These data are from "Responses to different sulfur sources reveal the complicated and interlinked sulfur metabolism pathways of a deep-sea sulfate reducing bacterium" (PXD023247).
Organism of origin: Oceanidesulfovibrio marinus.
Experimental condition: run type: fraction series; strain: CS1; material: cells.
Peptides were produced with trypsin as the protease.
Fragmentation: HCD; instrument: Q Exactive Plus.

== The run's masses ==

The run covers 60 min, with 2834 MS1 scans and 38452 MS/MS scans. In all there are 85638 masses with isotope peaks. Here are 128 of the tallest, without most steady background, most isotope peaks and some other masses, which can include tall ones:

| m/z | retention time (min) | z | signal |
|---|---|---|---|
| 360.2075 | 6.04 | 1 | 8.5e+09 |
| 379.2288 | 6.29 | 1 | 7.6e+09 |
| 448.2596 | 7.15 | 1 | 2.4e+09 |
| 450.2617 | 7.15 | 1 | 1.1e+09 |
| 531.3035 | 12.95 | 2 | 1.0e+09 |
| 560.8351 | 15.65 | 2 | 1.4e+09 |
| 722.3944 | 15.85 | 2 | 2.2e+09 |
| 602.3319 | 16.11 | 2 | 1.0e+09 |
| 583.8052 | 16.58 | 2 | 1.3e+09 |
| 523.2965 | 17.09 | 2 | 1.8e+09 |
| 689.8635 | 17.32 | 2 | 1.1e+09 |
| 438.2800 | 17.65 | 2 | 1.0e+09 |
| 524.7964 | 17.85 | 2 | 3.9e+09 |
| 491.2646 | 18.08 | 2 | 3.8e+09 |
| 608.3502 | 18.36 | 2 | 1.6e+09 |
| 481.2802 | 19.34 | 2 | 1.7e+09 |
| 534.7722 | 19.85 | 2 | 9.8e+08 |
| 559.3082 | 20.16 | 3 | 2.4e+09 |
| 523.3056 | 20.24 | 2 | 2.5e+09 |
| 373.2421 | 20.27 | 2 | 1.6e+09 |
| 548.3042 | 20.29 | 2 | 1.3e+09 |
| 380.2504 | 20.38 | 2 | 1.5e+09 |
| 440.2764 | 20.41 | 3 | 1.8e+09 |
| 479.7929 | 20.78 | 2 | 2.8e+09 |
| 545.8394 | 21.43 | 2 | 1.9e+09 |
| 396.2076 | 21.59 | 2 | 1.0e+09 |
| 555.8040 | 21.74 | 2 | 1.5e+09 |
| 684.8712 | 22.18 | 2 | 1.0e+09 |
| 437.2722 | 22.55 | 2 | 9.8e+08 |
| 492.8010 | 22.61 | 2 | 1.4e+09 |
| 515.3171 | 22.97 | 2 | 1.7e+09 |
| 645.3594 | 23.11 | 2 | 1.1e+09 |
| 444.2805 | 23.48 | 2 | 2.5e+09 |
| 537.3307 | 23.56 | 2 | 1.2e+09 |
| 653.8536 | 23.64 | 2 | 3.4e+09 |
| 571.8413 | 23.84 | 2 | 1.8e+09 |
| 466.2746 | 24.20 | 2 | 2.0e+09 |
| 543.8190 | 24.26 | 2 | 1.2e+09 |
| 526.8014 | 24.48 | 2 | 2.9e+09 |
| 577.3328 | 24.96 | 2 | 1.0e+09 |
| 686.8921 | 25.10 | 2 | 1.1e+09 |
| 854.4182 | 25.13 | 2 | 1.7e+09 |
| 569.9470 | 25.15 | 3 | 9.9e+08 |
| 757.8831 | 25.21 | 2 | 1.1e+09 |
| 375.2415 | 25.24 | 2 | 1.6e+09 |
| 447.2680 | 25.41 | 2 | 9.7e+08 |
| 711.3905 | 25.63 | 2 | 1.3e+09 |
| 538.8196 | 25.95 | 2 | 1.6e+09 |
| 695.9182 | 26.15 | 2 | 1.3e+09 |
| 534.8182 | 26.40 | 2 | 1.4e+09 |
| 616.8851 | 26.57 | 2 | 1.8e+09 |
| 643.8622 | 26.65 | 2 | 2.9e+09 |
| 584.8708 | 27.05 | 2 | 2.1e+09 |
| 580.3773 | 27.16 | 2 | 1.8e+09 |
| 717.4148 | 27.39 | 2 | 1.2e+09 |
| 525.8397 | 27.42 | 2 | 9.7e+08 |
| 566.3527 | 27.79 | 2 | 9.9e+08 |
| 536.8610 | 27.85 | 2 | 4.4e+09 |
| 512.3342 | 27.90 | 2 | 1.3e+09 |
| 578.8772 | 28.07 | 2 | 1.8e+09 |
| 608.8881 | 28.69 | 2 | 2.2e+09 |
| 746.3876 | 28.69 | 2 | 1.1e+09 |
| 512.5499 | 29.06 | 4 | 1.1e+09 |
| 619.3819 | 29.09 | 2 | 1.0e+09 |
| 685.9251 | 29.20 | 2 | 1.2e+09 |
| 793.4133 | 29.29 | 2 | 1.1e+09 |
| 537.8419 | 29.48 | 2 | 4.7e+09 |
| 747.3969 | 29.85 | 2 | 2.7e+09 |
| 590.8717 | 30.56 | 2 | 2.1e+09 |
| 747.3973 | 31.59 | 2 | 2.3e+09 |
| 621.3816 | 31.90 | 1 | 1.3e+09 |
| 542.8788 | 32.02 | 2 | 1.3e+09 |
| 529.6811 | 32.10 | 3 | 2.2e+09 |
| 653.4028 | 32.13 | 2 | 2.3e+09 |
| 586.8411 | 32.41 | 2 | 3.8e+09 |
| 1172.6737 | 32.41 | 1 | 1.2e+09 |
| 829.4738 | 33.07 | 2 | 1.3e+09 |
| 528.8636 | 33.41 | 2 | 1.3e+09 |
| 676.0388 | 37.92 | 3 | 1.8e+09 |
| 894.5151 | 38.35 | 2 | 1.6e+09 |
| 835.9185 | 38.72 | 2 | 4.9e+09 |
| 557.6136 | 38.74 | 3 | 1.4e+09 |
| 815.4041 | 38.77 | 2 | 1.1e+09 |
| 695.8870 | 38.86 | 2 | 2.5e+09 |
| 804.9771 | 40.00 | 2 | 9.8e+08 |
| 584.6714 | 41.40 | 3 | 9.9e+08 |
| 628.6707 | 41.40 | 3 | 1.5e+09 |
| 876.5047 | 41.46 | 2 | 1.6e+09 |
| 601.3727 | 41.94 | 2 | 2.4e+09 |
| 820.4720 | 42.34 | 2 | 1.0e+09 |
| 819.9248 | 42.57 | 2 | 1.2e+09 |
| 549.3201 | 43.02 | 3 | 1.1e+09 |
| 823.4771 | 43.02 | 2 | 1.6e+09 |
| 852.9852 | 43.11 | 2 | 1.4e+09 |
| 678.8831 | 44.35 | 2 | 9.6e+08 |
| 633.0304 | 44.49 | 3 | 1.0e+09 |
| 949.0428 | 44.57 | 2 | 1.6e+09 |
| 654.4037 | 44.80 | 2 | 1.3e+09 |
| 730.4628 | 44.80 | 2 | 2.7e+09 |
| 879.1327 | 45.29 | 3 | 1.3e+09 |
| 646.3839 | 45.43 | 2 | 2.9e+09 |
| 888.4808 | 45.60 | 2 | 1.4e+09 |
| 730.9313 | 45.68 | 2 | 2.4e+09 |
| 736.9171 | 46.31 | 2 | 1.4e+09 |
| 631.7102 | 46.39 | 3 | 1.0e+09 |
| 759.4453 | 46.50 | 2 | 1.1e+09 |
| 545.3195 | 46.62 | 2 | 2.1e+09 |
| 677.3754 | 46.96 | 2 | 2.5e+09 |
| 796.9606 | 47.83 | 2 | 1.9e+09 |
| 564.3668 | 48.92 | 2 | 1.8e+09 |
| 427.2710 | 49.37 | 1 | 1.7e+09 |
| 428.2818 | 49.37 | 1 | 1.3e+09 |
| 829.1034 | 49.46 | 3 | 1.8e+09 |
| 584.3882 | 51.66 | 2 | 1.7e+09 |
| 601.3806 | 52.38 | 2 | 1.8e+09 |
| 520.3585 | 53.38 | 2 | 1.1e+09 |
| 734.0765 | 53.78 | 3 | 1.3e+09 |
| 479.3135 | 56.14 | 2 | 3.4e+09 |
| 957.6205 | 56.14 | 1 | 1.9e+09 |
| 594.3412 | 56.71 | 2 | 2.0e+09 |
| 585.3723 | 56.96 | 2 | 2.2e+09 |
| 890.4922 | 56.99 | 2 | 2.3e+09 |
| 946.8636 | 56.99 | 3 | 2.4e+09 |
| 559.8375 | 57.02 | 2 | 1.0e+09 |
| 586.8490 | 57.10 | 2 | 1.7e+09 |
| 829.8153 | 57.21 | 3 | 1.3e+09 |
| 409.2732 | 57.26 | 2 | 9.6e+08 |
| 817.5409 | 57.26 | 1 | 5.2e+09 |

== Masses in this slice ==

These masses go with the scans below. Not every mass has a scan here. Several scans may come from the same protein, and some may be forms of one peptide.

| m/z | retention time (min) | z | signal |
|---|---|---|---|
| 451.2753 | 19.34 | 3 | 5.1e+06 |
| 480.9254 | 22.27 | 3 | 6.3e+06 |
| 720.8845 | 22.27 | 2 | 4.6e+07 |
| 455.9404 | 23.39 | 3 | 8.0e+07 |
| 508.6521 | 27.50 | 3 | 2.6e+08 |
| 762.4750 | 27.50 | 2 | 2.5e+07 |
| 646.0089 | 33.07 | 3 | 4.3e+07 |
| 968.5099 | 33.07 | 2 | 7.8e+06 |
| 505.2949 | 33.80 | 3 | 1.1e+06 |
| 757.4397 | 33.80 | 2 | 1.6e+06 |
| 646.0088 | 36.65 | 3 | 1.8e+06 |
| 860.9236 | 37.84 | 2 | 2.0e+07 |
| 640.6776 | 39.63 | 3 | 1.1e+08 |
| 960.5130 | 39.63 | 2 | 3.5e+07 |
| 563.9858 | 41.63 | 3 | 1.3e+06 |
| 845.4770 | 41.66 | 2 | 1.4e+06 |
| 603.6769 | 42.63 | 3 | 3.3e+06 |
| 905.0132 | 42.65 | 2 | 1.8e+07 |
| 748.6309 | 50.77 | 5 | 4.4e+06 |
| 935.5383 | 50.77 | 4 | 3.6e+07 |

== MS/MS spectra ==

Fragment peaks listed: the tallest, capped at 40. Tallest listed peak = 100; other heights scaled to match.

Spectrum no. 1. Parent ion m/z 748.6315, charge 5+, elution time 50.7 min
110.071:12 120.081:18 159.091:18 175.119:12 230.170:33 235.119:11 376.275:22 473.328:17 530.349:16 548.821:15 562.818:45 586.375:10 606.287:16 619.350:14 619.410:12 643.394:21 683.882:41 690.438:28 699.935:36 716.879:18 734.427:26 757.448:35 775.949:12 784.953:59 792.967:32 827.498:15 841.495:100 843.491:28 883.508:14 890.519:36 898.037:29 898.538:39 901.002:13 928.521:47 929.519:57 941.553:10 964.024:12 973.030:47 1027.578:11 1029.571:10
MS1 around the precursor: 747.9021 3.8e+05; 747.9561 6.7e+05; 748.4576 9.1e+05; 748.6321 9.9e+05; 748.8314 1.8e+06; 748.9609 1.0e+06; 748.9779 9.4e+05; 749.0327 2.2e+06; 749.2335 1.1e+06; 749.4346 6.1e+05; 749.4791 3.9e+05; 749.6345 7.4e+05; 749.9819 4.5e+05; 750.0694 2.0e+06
Match: [TMT6plex]-YILAPVGVRPGDTLLSGDTADIK[TMT6plex]PGNALTLSR (strong)
Source protein: Large ribosomal subunit protein uL2 (rplB, A0A6P1ZCN1)
Peak identities: b(14) 2+ = 841.495, b(13) 2+ = 784.953, y(16) 2+ = 929.519, y(9) = 928.521, y(17) 2+ = 973.030, b(15) 2+ iso1 = 898.538, y(11) 2+ = 699.935, y(12) 2+ = 757.448, tag ion = 230.170, y(13) 2+ = 792.967, b(15) 2+ = 898.037, b(4) = 690.438, y(14) 2+ = 843.491, b(12) 2+ = 734.427, y(10) 2+ = 643.394, y(15) 2+ = 901.002, y(1) = 175.119, y(17)-H2O 2+ = 964.024, b(13)-H2O 2+ = 775.949, b(18) 2+ = 1027.578, b(16) 2+ = 941.553, internal DIK[TMT6plex] = 586.375, y(18) 2+ = 1029.571

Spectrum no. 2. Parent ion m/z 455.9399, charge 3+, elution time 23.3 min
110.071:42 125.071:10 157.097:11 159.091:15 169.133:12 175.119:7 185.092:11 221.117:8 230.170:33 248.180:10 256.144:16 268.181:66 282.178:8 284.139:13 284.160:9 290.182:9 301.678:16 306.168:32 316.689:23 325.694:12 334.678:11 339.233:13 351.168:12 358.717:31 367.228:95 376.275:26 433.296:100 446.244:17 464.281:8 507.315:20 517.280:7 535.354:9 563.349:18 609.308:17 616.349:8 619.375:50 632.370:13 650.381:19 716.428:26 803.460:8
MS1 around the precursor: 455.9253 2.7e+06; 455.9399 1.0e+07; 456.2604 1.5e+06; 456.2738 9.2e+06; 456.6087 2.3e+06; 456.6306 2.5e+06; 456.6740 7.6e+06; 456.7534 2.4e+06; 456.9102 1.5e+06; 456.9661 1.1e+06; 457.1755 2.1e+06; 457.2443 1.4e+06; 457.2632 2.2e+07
Match: [TMT6plex]-HPVSPWGK[TMT6plex] (very strong)
Source protein: Large ribosomal subunit protein uL2 (rplB, A0A6P1ZCN1)
Peak identities: y(2) = 433.296, b(1) = 367.228, y(3) = 619.375, imm. H = 110.071, tag ion = 230.170, y(4) 2+ = 358.717, y(1) = 376.275, y(4) = 716.428, b(4)-H2O 2+ = 316.689, b(4) = 650.381, b(3) = 563.349, internal PW-CO = 256.144, y(3)-NH3 2+ = 301.678, imm. W = 159.091, b(4)-H2O = 632.370, a(1) = 339.233, internal PW = 284.139, b(4) 2+ = 325.694, internal SP-CO = 157.097, internal SP = 185.092, a(3) = 535.354, internal PVS = 284.160, b(3) 2+ = 282.178, b(2) = 464.281, y(5) = 803.460

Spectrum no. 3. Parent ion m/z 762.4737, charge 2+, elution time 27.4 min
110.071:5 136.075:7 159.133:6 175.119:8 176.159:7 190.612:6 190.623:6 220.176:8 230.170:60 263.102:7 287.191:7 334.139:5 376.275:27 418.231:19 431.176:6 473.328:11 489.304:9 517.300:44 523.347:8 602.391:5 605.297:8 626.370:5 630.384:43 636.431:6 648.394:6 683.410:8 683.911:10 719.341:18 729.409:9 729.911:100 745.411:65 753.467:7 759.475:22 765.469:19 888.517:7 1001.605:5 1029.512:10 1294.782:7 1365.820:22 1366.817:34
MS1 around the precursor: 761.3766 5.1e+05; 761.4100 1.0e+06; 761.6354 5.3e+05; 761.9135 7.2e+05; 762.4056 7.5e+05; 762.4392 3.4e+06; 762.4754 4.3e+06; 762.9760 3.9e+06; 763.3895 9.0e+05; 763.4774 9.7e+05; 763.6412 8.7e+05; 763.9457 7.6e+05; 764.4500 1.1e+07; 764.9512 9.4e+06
Match: [TMT6plex]-GK[TMT6plex]DEIFK[TMT6plex] (very strong)
Source protein: Glycine betaine/L-proline ABC transporter ATP-binding protein (DQK91_00750, A0A6P1ZPP9)
Peak identities: tag ion = 230.170, y(1) = 376.275, b(3) = 759.475, y(4) = 765.469, y(2) = 523.347, b(1) = 287.191, precursor-H2O 2+ = 753.467, b(4) = 888.517, y(3) = 636.431, b(5) = 1001.605

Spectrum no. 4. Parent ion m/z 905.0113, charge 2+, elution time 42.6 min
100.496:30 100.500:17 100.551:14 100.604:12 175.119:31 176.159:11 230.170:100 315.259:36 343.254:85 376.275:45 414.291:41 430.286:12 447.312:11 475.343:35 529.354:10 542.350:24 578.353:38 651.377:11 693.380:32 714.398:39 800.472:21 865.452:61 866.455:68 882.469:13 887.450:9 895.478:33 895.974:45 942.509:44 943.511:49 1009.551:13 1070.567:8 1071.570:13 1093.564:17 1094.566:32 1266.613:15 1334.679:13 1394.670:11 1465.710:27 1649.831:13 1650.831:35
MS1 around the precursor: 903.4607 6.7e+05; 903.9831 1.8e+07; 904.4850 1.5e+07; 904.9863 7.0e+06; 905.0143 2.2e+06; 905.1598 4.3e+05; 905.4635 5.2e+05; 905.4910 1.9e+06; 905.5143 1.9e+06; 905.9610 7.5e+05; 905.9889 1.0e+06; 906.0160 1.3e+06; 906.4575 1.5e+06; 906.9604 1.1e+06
Match: [TMT6plex]-LSVGVN[Deamidated]NASFDVK[TMT6plex] (very strong)
Source protein: Glycine betaine/L-proline ABC transporter ATP-binding protein (DQK91_00750, A0A6P1ZPP9)
Peak identities: tag ion = 230.170, b(1) = 343.254, y(1) = 376.275, a(1) = 315.259, y(2) = 475.343, b(6) = 800.472, b(11) = 1334.679, y(7) = 1009.551, b(2) = 430.286, b(3) = 529.354

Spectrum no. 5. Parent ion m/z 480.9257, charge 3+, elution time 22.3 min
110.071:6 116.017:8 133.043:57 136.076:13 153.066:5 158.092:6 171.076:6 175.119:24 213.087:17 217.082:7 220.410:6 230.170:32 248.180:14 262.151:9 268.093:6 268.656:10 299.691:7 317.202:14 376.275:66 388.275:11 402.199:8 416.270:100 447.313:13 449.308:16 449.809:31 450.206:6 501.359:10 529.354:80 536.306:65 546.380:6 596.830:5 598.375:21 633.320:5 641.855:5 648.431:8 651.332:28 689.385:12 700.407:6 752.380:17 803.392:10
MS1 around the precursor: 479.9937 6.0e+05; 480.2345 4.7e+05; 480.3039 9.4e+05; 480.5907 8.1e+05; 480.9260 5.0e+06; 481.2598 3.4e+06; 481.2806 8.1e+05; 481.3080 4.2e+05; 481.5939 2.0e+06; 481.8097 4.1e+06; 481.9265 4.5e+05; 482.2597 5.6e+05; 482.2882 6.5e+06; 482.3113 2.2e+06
Match: [TMT6plex]-SVIC[Carbamidomethyl]TDC[Carbamidomethyl]K[TMT6plex] (very strong)
Source protein: Glycine betaine/L-proline ABC transporter ATP-binding protein (DQK91_00750, A0A6P1ZPP9)
Peak identities: b(2) = 416.270, b(3) = 529.354, y(1) = 376.275, y(2) = 536.306, imm. C(cam) = 133.043, tag ion = 230.170, y(3) = 651.332, y(4) = 752.380, b(1) = 317.202, b(4) = 689.385, a(2) = 388.275, a(3) = 501.359, y(2) 2+ = 268.656, internal TD = 217.082, y(3)-H2O = 633.320

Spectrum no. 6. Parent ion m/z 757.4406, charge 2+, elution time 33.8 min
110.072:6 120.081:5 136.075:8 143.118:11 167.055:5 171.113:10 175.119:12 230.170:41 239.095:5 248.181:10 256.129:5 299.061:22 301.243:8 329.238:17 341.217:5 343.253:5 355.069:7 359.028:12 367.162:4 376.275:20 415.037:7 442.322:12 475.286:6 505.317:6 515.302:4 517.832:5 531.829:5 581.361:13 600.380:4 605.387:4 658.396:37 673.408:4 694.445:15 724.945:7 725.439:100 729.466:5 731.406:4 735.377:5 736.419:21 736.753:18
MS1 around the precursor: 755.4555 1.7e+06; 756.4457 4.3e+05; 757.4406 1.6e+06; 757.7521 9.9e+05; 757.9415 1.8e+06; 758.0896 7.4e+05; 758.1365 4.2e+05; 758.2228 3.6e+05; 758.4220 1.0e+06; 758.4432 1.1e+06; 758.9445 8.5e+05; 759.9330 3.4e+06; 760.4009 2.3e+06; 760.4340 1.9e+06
Match: [TMT6plex]-VLYAESVM[Oxidation]K[TMT6plex] (strong)
Source protein: Glycine betaine/L-proline ABC transporter ATP-binding protein (DQK91_00750, A0A6P1ZPP9)
Peak identities: precursor-CH4SO 2+ = 725.439, tag ion = 230.170, y(1) = 376.275, b(1) = 329.238, b(2) = 442.322, a(1) = 301.243, imm. Y = 136.075, b(3) = 605.387

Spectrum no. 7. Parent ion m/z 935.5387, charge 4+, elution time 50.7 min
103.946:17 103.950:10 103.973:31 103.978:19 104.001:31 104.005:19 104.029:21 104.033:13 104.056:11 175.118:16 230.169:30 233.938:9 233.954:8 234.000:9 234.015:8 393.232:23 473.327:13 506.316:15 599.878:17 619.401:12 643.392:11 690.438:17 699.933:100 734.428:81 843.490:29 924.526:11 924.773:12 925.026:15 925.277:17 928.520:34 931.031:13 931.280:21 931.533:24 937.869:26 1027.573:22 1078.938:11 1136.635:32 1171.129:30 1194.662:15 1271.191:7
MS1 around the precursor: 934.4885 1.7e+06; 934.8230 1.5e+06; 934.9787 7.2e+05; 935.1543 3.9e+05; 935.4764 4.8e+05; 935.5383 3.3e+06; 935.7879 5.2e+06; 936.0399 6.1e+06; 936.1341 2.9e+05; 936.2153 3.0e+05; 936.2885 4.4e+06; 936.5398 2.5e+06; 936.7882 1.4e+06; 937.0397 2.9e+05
The same neutral mass as scan 1, in a different charge state and at about the same time. Shared peaks include that scan's b(4), b(12) 2+, b(18) 2+, y(1), y(9), y(10) 2+, y(11) 2+ and y(14) 2+.
Match: [TMT6plex]-YILAPVGVRPGDTLLSGDTADIK[TMT6plex]PGNALTLSR (strong)
Source protein: Large ribosomal subunit protein uL2 (rplB, A0A6P1ZCN1)
Peak identities: y(11) 2+ = 699.933, b(12) 2+ = 734.428, y(9) = 928.520, y(20) 2+ = 1136.635, tag ion = 230.169, b(21) 2+ = 1171.129, y(14) 2+ = 843.490, b(23) 3+ = 937.869, precursor-NH3 4+ iso1 = 931.533, b(1) = 393.232, b(18) 2+ = 1027.573, precursor-NH3 4+ = 931.280, b(4) = 690.438, b(9) 2+ = 599.878, y(1) = 175.118, b(2) = 506.316, precursor-H2O 4+ = 931.031, b(3) = 619.401, y(10) 2+ = 643.392, y(23) 2+ = 1271.191

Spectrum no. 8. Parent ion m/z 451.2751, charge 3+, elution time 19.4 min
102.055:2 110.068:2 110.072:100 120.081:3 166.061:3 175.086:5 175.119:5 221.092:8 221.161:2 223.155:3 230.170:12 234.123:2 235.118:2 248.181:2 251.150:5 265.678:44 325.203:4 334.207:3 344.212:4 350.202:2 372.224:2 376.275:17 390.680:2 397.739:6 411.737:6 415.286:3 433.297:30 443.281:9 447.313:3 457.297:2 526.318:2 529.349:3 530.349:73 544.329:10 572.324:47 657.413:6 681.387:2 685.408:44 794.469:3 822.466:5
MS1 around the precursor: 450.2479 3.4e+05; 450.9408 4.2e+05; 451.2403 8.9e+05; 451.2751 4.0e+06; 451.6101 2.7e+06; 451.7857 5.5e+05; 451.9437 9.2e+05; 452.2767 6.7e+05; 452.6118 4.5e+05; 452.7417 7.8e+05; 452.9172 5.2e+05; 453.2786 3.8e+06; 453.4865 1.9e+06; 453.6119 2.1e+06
Match: [TMT6plex]-NVELHPGK[TMT6plex] (very strong)
Source protein: Large ribosomal subunit protein uL2 (rplB, A0A6P1ZCN1)
Peak identities: imm. H = 110.072, y(3) = 530.349, b(3) = 572.324, y(3) 2+ = 265.678, b(4) = 685.408, y(2) = 433.297, y(1) = 376.275, tag ion = 230.170, a(3) = 544.329, b(2) = 443.281, a(4) = 657.413, b(5) 2+ = 411.737, b(5) = 822.466, internal LH = 251.150, b(1) = 344.212, internal LH-CO = 223.155, a(5) = 794.469, y(4) 2+ = 334.207, a(2) = 415.286, imm. E = 102.055, internal HP = 235.118

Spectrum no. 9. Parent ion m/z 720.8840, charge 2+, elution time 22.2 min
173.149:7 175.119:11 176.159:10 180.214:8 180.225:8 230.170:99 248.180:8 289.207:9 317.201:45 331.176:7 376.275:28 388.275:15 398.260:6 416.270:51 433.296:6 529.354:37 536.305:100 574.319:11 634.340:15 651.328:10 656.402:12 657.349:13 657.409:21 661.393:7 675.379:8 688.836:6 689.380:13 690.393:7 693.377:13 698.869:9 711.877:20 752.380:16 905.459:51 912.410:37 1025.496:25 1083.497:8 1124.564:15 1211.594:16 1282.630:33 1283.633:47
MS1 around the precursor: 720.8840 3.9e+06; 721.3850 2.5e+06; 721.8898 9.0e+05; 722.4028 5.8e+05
Same neutral mass as scan 5, in a different charge state and at about the same time. Shared peaks include that scan's b(1), b(2), b(3), b(4), y(1), y(2), y(3) and y(4).
Match: [TMT6plex]-SVIC[Carbamidomethyl]TDC[Carbamidomethyl]K[TMT6plex] (very strong)
Source protein: Glycine betaine/L-proline ABC transporter ATP-binding protein (DQK91_00750, A0A6P1ZPP9)
Peak identities: y(2) = 536.305, tag ion = 230.170, b(6) = 905.459, b(2) = 416.270, b(1) = 317.201, b(3) = 529.354, y(5) = 912.410, y(1) = 376.275, y(6) = 1025.496, precursor-H2O 2+ = 711.877, y(4) = 752.380, a(2) = 388.275, y(7) = 1124.564, b(4) = 689.380, y(3) = 651.328, a(1) = 289.207, a(4) = 661.393, b(2)-H2O = 398.260

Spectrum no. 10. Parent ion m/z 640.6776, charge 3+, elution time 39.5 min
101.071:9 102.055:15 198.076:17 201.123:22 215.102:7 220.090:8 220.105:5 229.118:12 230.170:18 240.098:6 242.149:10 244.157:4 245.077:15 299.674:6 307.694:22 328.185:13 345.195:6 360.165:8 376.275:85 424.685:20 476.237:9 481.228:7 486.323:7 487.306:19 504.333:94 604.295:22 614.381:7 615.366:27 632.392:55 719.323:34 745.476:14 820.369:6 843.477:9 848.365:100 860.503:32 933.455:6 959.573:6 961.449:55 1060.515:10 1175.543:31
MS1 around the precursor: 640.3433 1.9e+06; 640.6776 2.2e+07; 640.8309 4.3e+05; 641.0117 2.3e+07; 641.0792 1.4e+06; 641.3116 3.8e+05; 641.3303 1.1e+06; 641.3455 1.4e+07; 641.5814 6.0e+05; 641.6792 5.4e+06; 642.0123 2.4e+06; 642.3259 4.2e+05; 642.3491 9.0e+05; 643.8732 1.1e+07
Match: [TMT6plex]-DMQDELVDLQQK[TMT6plex] (very strong)
Source protein: Glycine betaine/L-proline ABC transporter ATP-binding protein (DQK91_00750, A0A6P1ZPP9)
Peak identities: b(5) = 848.365, y(2) = 504.333, y(1) = 376.275, y(3) = 632.392, b(6) = 961.449, b(4) = 719.323, y(5) = 860.503, b(8) = 1175.543, y(3)-NH3 = 615.366, internal DL-CO = 201.123, b(3) = 604.295, y(2)-NH3 = 487.306, tag ion = 230.170, internal DE = 245.077, imm. E = 102.055, y(4) = 745.476, internal LVD = 328.185, internal DL = 229.118, internal LQ = 242.149, b(7) = 1060.515, b(2) = 476.237, imm. Q = 101.071, y(5)-NH3 = 843.477, internal VD = 215.102, y(3)-H2O = 614.381, y(2)-H2O = 486.323, y(6) = 959.573, a(6) = 933.455, a(5) = 820.369, b(1) = 345.195, y(2)-NH3 2+ = 244.157

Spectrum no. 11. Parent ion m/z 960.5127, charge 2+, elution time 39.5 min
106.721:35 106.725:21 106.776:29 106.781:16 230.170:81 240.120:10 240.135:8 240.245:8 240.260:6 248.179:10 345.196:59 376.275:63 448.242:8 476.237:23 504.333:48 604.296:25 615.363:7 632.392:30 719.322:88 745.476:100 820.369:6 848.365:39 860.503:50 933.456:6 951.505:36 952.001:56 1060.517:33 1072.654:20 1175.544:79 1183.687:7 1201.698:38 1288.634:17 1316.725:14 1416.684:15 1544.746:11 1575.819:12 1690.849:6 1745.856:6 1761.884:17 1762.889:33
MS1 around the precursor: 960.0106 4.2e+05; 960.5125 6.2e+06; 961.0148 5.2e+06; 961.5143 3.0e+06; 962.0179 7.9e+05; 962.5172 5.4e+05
The same neutral mass as scan 10, at another charge and at about the same time. Shared peaks include scan 10's b(5), b(7), b(8), y(1), y(2), y(3), y(4) and y(5).
Match: [TMT6plex]-DMQDELVDLQQK[TMT6plex] (very strong)
Source protein: Glycine betaine/L-proline ABC transporter ATP-binding protein (DQK91_00750, A0A6P1ZPP9)
Peak identities: y(4) = 745.476, b(4) = 719.322, tag ion = 230.170, b(8) = 1175.544, y(1) = 376.275, b(1) = 345.196, precursor-NH3 2+ = 952.001, y(5) = 860.503, y(2) = 504.333, b(5) = 848.365, y(8) = 1201.698, precursor-H2O 2+ = 951.505, b(7) = 1060.517, y(3) = 632.392, b(3) = 604.296, b(2) = 476.237, y(7) = 1072.654, b(9) = 1288.634, b(10) = 1416.684, y(9) = 1316.725, y(11) = 1575.819, b(11) = 1544.746, a(2) = 448.242, y(8)-H2O = 1183.687, y(3)-NH3 = 615.363, a(5) = 820.369

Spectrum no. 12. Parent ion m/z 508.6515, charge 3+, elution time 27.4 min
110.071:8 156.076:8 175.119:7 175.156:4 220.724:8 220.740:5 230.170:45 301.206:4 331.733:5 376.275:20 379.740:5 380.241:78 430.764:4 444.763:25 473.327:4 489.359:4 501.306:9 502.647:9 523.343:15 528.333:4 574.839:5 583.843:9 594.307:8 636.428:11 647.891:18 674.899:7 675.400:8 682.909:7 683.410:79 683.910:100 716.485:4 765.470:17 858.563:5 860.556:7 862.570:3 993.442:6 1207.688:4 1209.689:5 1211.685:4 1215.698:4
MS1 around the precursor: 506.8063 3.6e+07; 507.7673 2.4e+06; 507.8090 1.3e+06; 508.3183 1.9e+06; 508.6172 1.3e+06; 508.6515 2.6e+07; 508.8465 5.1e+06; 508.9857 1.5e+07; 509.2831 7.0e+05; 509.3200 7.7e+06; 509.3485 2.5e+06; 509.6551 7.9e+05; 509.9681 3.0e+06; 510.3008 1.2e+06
Same neutral mass as scan 3, in a different charge state and at about the same time. Shared peaks include scan 3's y(1), y(2), y(3) and y(4).
Match: [TMT6plex]-GK[TMT6plex]DEIFK[TMT6plex] (very strong)
Source protein: Glycine betaine/L-proline ABC transporter ATP-binding protein (DQK91_00750, A0A6P1ZPP9)
Peak identities: b(3) 2+ = 380.241, tag ion = 230.170, b(4) 2+ = 444.763, y(1) = 376.275, y(4) = 765.470, y(2) = 523.343, y(3) = 636.428, b(5) 2+ = 501.306, precursor-H2O 3+ = 502.647, b(6) 2+ = 574.839

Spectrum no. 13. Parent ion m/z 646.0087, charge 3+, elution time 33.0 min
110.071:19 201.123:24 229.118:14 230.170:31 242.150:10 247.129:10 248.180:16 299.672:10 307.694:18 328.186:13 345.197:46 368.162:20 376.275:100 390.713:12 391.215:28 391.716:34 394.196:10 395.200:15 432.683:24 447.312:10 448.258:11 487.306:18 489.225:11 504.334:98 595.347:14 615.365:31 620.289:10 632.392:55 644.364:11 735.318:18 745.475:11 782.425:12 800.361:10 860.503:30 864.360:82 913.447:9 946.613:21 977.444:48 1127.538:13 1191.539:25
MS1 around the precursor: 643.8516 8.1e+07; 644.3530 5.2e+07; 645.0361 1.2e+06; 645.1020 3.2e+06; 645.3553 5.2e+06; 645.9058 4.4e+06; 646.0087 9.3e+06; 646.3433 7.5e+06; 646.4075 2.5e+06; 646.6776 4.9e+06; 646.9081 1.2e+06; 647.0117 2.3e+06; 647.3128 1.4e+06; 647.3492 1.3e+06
Relative to scan 10, this peptide measures about 15.99 Da heavier. The peaks in common include that scan's b(1), y(1), y(2), y(3), y(4) and y(5). Shifted by that mass: scan 10's b(3) to 620.289, b(4) to 735.318, b(5) to 864.360, b(6) to 977.444, b(8) to 1191.539.
Match: [TMT6plex]-DM[Oxidation]QDELVDLQQK[TMT6plex] (very strong)
Source protein: Glycine betaine/L-proline ABC transporter ATP-binding protein (DQK91_00750, A0A6P1ZPP9)
Peak identities: y(1) = 376.275, y(2) = 504.334, b(5) = 864.360, y(3) = 632.392, b(6) = 977.444, b(1) = 345.197, y(3)-NH3 = 615.365, tag ion = 230.170, y(5) = 860.503, b(8) = 1191.539, internal DL-CO = 201.123, b(4) = 735.318, y(2)-NH3 = 487.306, internal DL = 229.118, internal LVD = 328.186, b(8)-CH4SO = 1127.538, y(4) = 745.475, b(3) = 620.289, internal LQ = 242.150, b(5)-CH4SO = 800.361, b(6)-CH4SO = 913.447

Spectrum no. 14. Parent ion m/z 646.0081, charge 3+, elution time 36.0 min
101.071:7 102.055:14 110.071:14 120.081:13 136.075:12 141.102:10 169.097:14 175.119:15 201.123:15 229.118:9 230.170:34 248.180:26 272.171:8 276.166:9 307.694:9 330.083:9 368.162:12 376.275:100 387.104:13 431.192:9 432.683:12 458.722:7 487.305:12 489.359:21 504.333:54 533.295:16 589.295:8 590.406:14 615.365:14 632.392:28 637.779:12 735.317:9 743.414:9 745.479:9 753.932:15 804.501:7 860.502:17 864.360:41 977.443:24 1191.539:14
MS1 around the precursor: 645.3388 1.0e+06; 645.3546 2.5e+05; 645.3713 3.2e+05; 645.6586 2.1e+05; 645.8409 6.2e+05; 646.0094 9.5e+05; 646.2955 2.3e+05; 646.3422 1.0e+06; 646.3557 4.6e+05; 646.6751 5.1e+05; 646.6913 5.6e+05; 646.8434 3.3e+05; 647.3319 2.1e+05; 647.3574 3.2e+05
Same precursor as scan 13, but 3 min later. Shared peaks include that scan's b(5), b(6), b(8), y(1), y(2), y(3), y(4) and y(5).
Match: [TMT6plex]-DM[Oxidation]QDELVDLQQK[TMT6plex] (very strong)
Source protein: Glycine betaine/L-proline ABC transporter ATP-binding protein (DQK91_00750, A0A6P1ZPP9)
Peak identities: y(1) = 376.275, y(2) = 504.333, b(5) = 864.360, tag ion = 230.170, y(3) = 632.392, b(6) = 977.443, y(5) = 860.502, internal DL-CO = 201.123, b(8) = 1191.539, y(3)-NH3 = 615.365, imm. E = 102.055, y(2)-NH3 = 487.305, y(4) = 745.479, internal DL = 229.118, b(4) = 735.317, imm. Q = 101.071

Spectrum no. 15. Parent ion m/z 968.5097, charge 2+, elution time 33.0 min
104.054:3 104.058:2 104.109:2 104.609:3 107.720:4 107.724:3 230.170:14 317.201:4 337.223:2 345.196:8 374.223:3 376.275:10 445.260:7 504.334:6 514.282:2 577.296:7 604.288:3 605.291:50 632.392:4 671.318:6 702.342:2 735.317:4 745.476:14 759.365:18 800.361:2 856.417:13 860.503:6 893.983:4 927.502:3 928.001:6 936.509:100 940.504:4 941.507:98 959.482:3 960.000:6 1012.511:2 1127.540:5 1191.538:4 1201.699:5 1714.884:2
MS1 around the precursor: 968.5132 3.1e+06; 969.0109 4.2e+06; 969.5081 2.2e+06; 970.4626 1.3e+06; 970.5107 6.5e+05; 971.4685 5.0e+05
Same neutral mass as scan 13, at another charge and at about the same time. The peaks in common include scan 13's b(1), b(4), b(8), y(1), y(2), y(3), y(4) and y(5).
Match: [TMT6plex]-DM[Oxidation]QDELVDLQQK[TMT6plex] (very strong)
Source protein: Glycine betaine/L-proline ABC transporter ATP-binding protein (DQK91_00750, A0A6P1ZPP9)
Peak identities: precursor-CH4SO 2+ = 936.509, y(4) = 745.476, tag ion = 230.170, y(1) = 376.275, b(1) = 345.196, b(4)-CH4SO = 671.318, y(2) = 504.334, y(5) = 860.503, precursor-NH3 2+ = 960.000, y(8) = 1201.699, b(8)-CH4SO = 1127.540, b(4) = 735.317, y(3) = 632.392, b(8) = 1191.538, a(1) = 317.201, imm. M = 104.054, b(7)-CH4SO = 1012.511, b(5)-CH4SO = 800.361

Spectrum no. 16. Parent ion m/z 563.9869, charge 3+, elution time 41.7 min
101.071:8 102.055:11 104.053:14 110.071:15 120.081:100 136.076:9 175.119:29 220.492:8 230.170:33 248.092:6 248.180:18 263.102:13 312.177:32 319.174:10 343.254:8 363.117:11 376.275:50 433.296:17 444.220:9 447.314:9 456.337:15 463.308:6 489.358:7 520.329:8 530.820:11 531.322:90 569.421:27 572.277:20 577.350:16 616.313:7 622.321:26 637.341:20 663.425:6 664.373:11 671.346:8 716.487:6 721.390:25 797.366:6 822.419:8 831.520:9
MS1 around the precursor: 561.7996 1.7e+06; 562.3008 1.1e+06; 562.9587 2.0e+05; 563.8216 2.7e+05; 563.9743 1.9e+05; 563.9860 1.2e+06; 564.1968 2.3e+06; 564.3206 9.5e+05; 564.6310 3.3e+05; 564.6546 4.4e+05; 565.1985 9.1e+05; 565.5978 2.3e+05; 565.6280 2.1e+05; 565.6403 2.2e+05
Match: QGEIVVVMGLSGSGK[TMT6plex] (strong)
Source protein: Glycine betaine/L-proline ABC transporter ATP-binding protein (DQK91_00750, A0A6P1ZPP9)
Peak identities: y(1) = 376.275, tag ion = 230.170, y(2) = 433.296, y(4) = 577.350, imm. M = 104.053, imm. E = 102.055, y(3) = 520.329, a(1) = 101.071

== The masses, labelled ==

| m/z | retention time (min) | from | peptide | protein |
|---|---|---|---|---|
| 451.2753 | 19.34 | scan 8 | [TMT6plex]-NVELHPGK[TMT6plex] | rplB |
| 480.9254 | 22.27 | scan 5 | [TMT6plex]-SVIC[Carbamidomethyl]TDC[Carbamidomethyl]K[TMT6plex] | Glycine betaine/L-proline ABC transporter ATP-binding protein (A0A6P1ZPP9) |
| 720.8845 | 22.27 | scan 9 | [TMT6plex]-SVIC[Carbamidomethyl]TDC[Carbamidomethyl]K[TMT6plex] | Glycine betaine/L-proline ABC transporter ATP-binding protein (A0A6P1ZPP9) |
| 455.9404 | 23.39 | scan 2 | [TMT6plex]-HPVSPWGK[TMT6plex] | rplB |
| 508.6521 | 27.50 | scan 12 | [TMT6plex]-GK[TMT6plex]DEIFK[TMT6plex] | Glycine betaine/L-proline ABC transporter ATP-binding protein (A0A6P1ZPP9) |
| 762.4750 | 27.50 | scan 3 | [TMT6plex]-GK[TMT6plex]DEIFK[TMT6plex] | Glycine betaine/L-proline ABC transporter ATP-binding protein (A0A6P1ZPP9) |
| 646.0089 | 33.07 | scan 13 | [TMT6plex]-DM[Oxidation]QDELVDLQQK[TMT6plex] | Glycine betaine/L-proline ABC transporter ATP-binding protein (A0A6P1ZPP9) |
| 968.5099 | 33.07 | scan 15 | [TMT6plex]-DM[Oxidation]QDELVDLQQK[TMT6plex] | Glycine betaine/L-proline ABC transporter ATP-binding protein (A0A6P1ZPP9) |
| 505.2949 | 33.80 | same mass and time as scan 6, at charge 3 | [TMT6plex]-VLYAESVM[Oxidation]K[TMT6plex] | Glycine betaine/L-proline ABC transporter ATP-binding protein (A0A6P1ZPP9) |
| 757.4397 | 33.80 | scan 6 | [TMT6plex]-VLYAESVM[Oxidation]K[TMT6plex] | Glycine betaine/L-proline ABC transporter ATP-binding protein (A0A6P1ZPP9) |
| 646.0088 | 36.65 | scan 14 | [TMT6plex]-DM[Oxidation]QDELVDLQQK[TMT6plex] | Glycine betaine/L-proline ABC transporter ATP-binding protein (A0A6P1ZPP9) |
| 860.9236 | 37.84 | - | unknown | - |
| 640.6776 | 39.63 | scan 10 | [TMT6plex]-DMQDELVDLQQK[TMT6plex] | Glycine betaine/L-proline ABC transporter ATP-binding protein (A0A6P1ZPP9) |
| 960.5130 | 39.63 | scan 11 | [TMT6plex]-DMQDELVDLQQK[TMT6plex] | Glycine betaine/L-proline ABC transporter ATP-binding protein (A0A6P1ZPP9) |
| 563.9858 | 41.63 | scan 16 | QGEIVVVMGLSGSGK[TMT6plex] | Glycine betaine/L-proline ABC transporter ATP-binding protein (A0A6P1ZPP9) |
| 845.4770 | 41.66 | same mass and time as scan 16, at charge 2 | QGEIVVVMGLSGSGK[TMT6plex] | Glycine betaine/L-proline ABC transporter ATP-binding protein (A0A6P1ZPP9) |
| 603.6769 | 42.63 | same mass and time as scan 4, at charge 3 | [TMT6plex]-LSVGVN[Deamidated]NASFDVK[TMT6plex] | Glycine betaine/L-proline ABC transporter ATP-binding protein (A0A6P1ZPP9) |
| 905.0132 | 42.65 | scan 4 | [TMT6plex]-LSVGVN[Deamidated]NASFDVK[TMT6plex] | Glycine betaine/L-proline ABC transporter ATP-binding protein (A0A6P1ZPP9) |
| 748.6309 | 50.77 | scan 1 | [TMT6plex]-YILAPVGVRPGDTLLSGDTADIK[TMT6plex]PGNALTLSR | rplB |
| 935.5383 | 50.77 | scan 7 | [TMT6plex]-YILAPVGVRPGDTLLSGDTADIK[TMT6plex]PGNALTLSR | rplB |

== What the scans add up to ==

- Scans 1, 2, 7 and 8: 3 peptides of Large ribosomal subunit protein uL2 (rplB, A0A6P1ZCN1). These scans cover residues 103-134, 143-150 and 244-251 of its 276 residues.
- Scans 3, 4, 5, 6, 9, 10, 11, 12, 13, 14, 15 and 16: 6 peptides of Glycine betaine/L-proline ABC transporter ATP-binding protein (DQK91_00750, A0A6P1ZPP9). These scans cover residues 29-35, 39-66, 201-212, 272-280 and 339-346 of its 411 residues.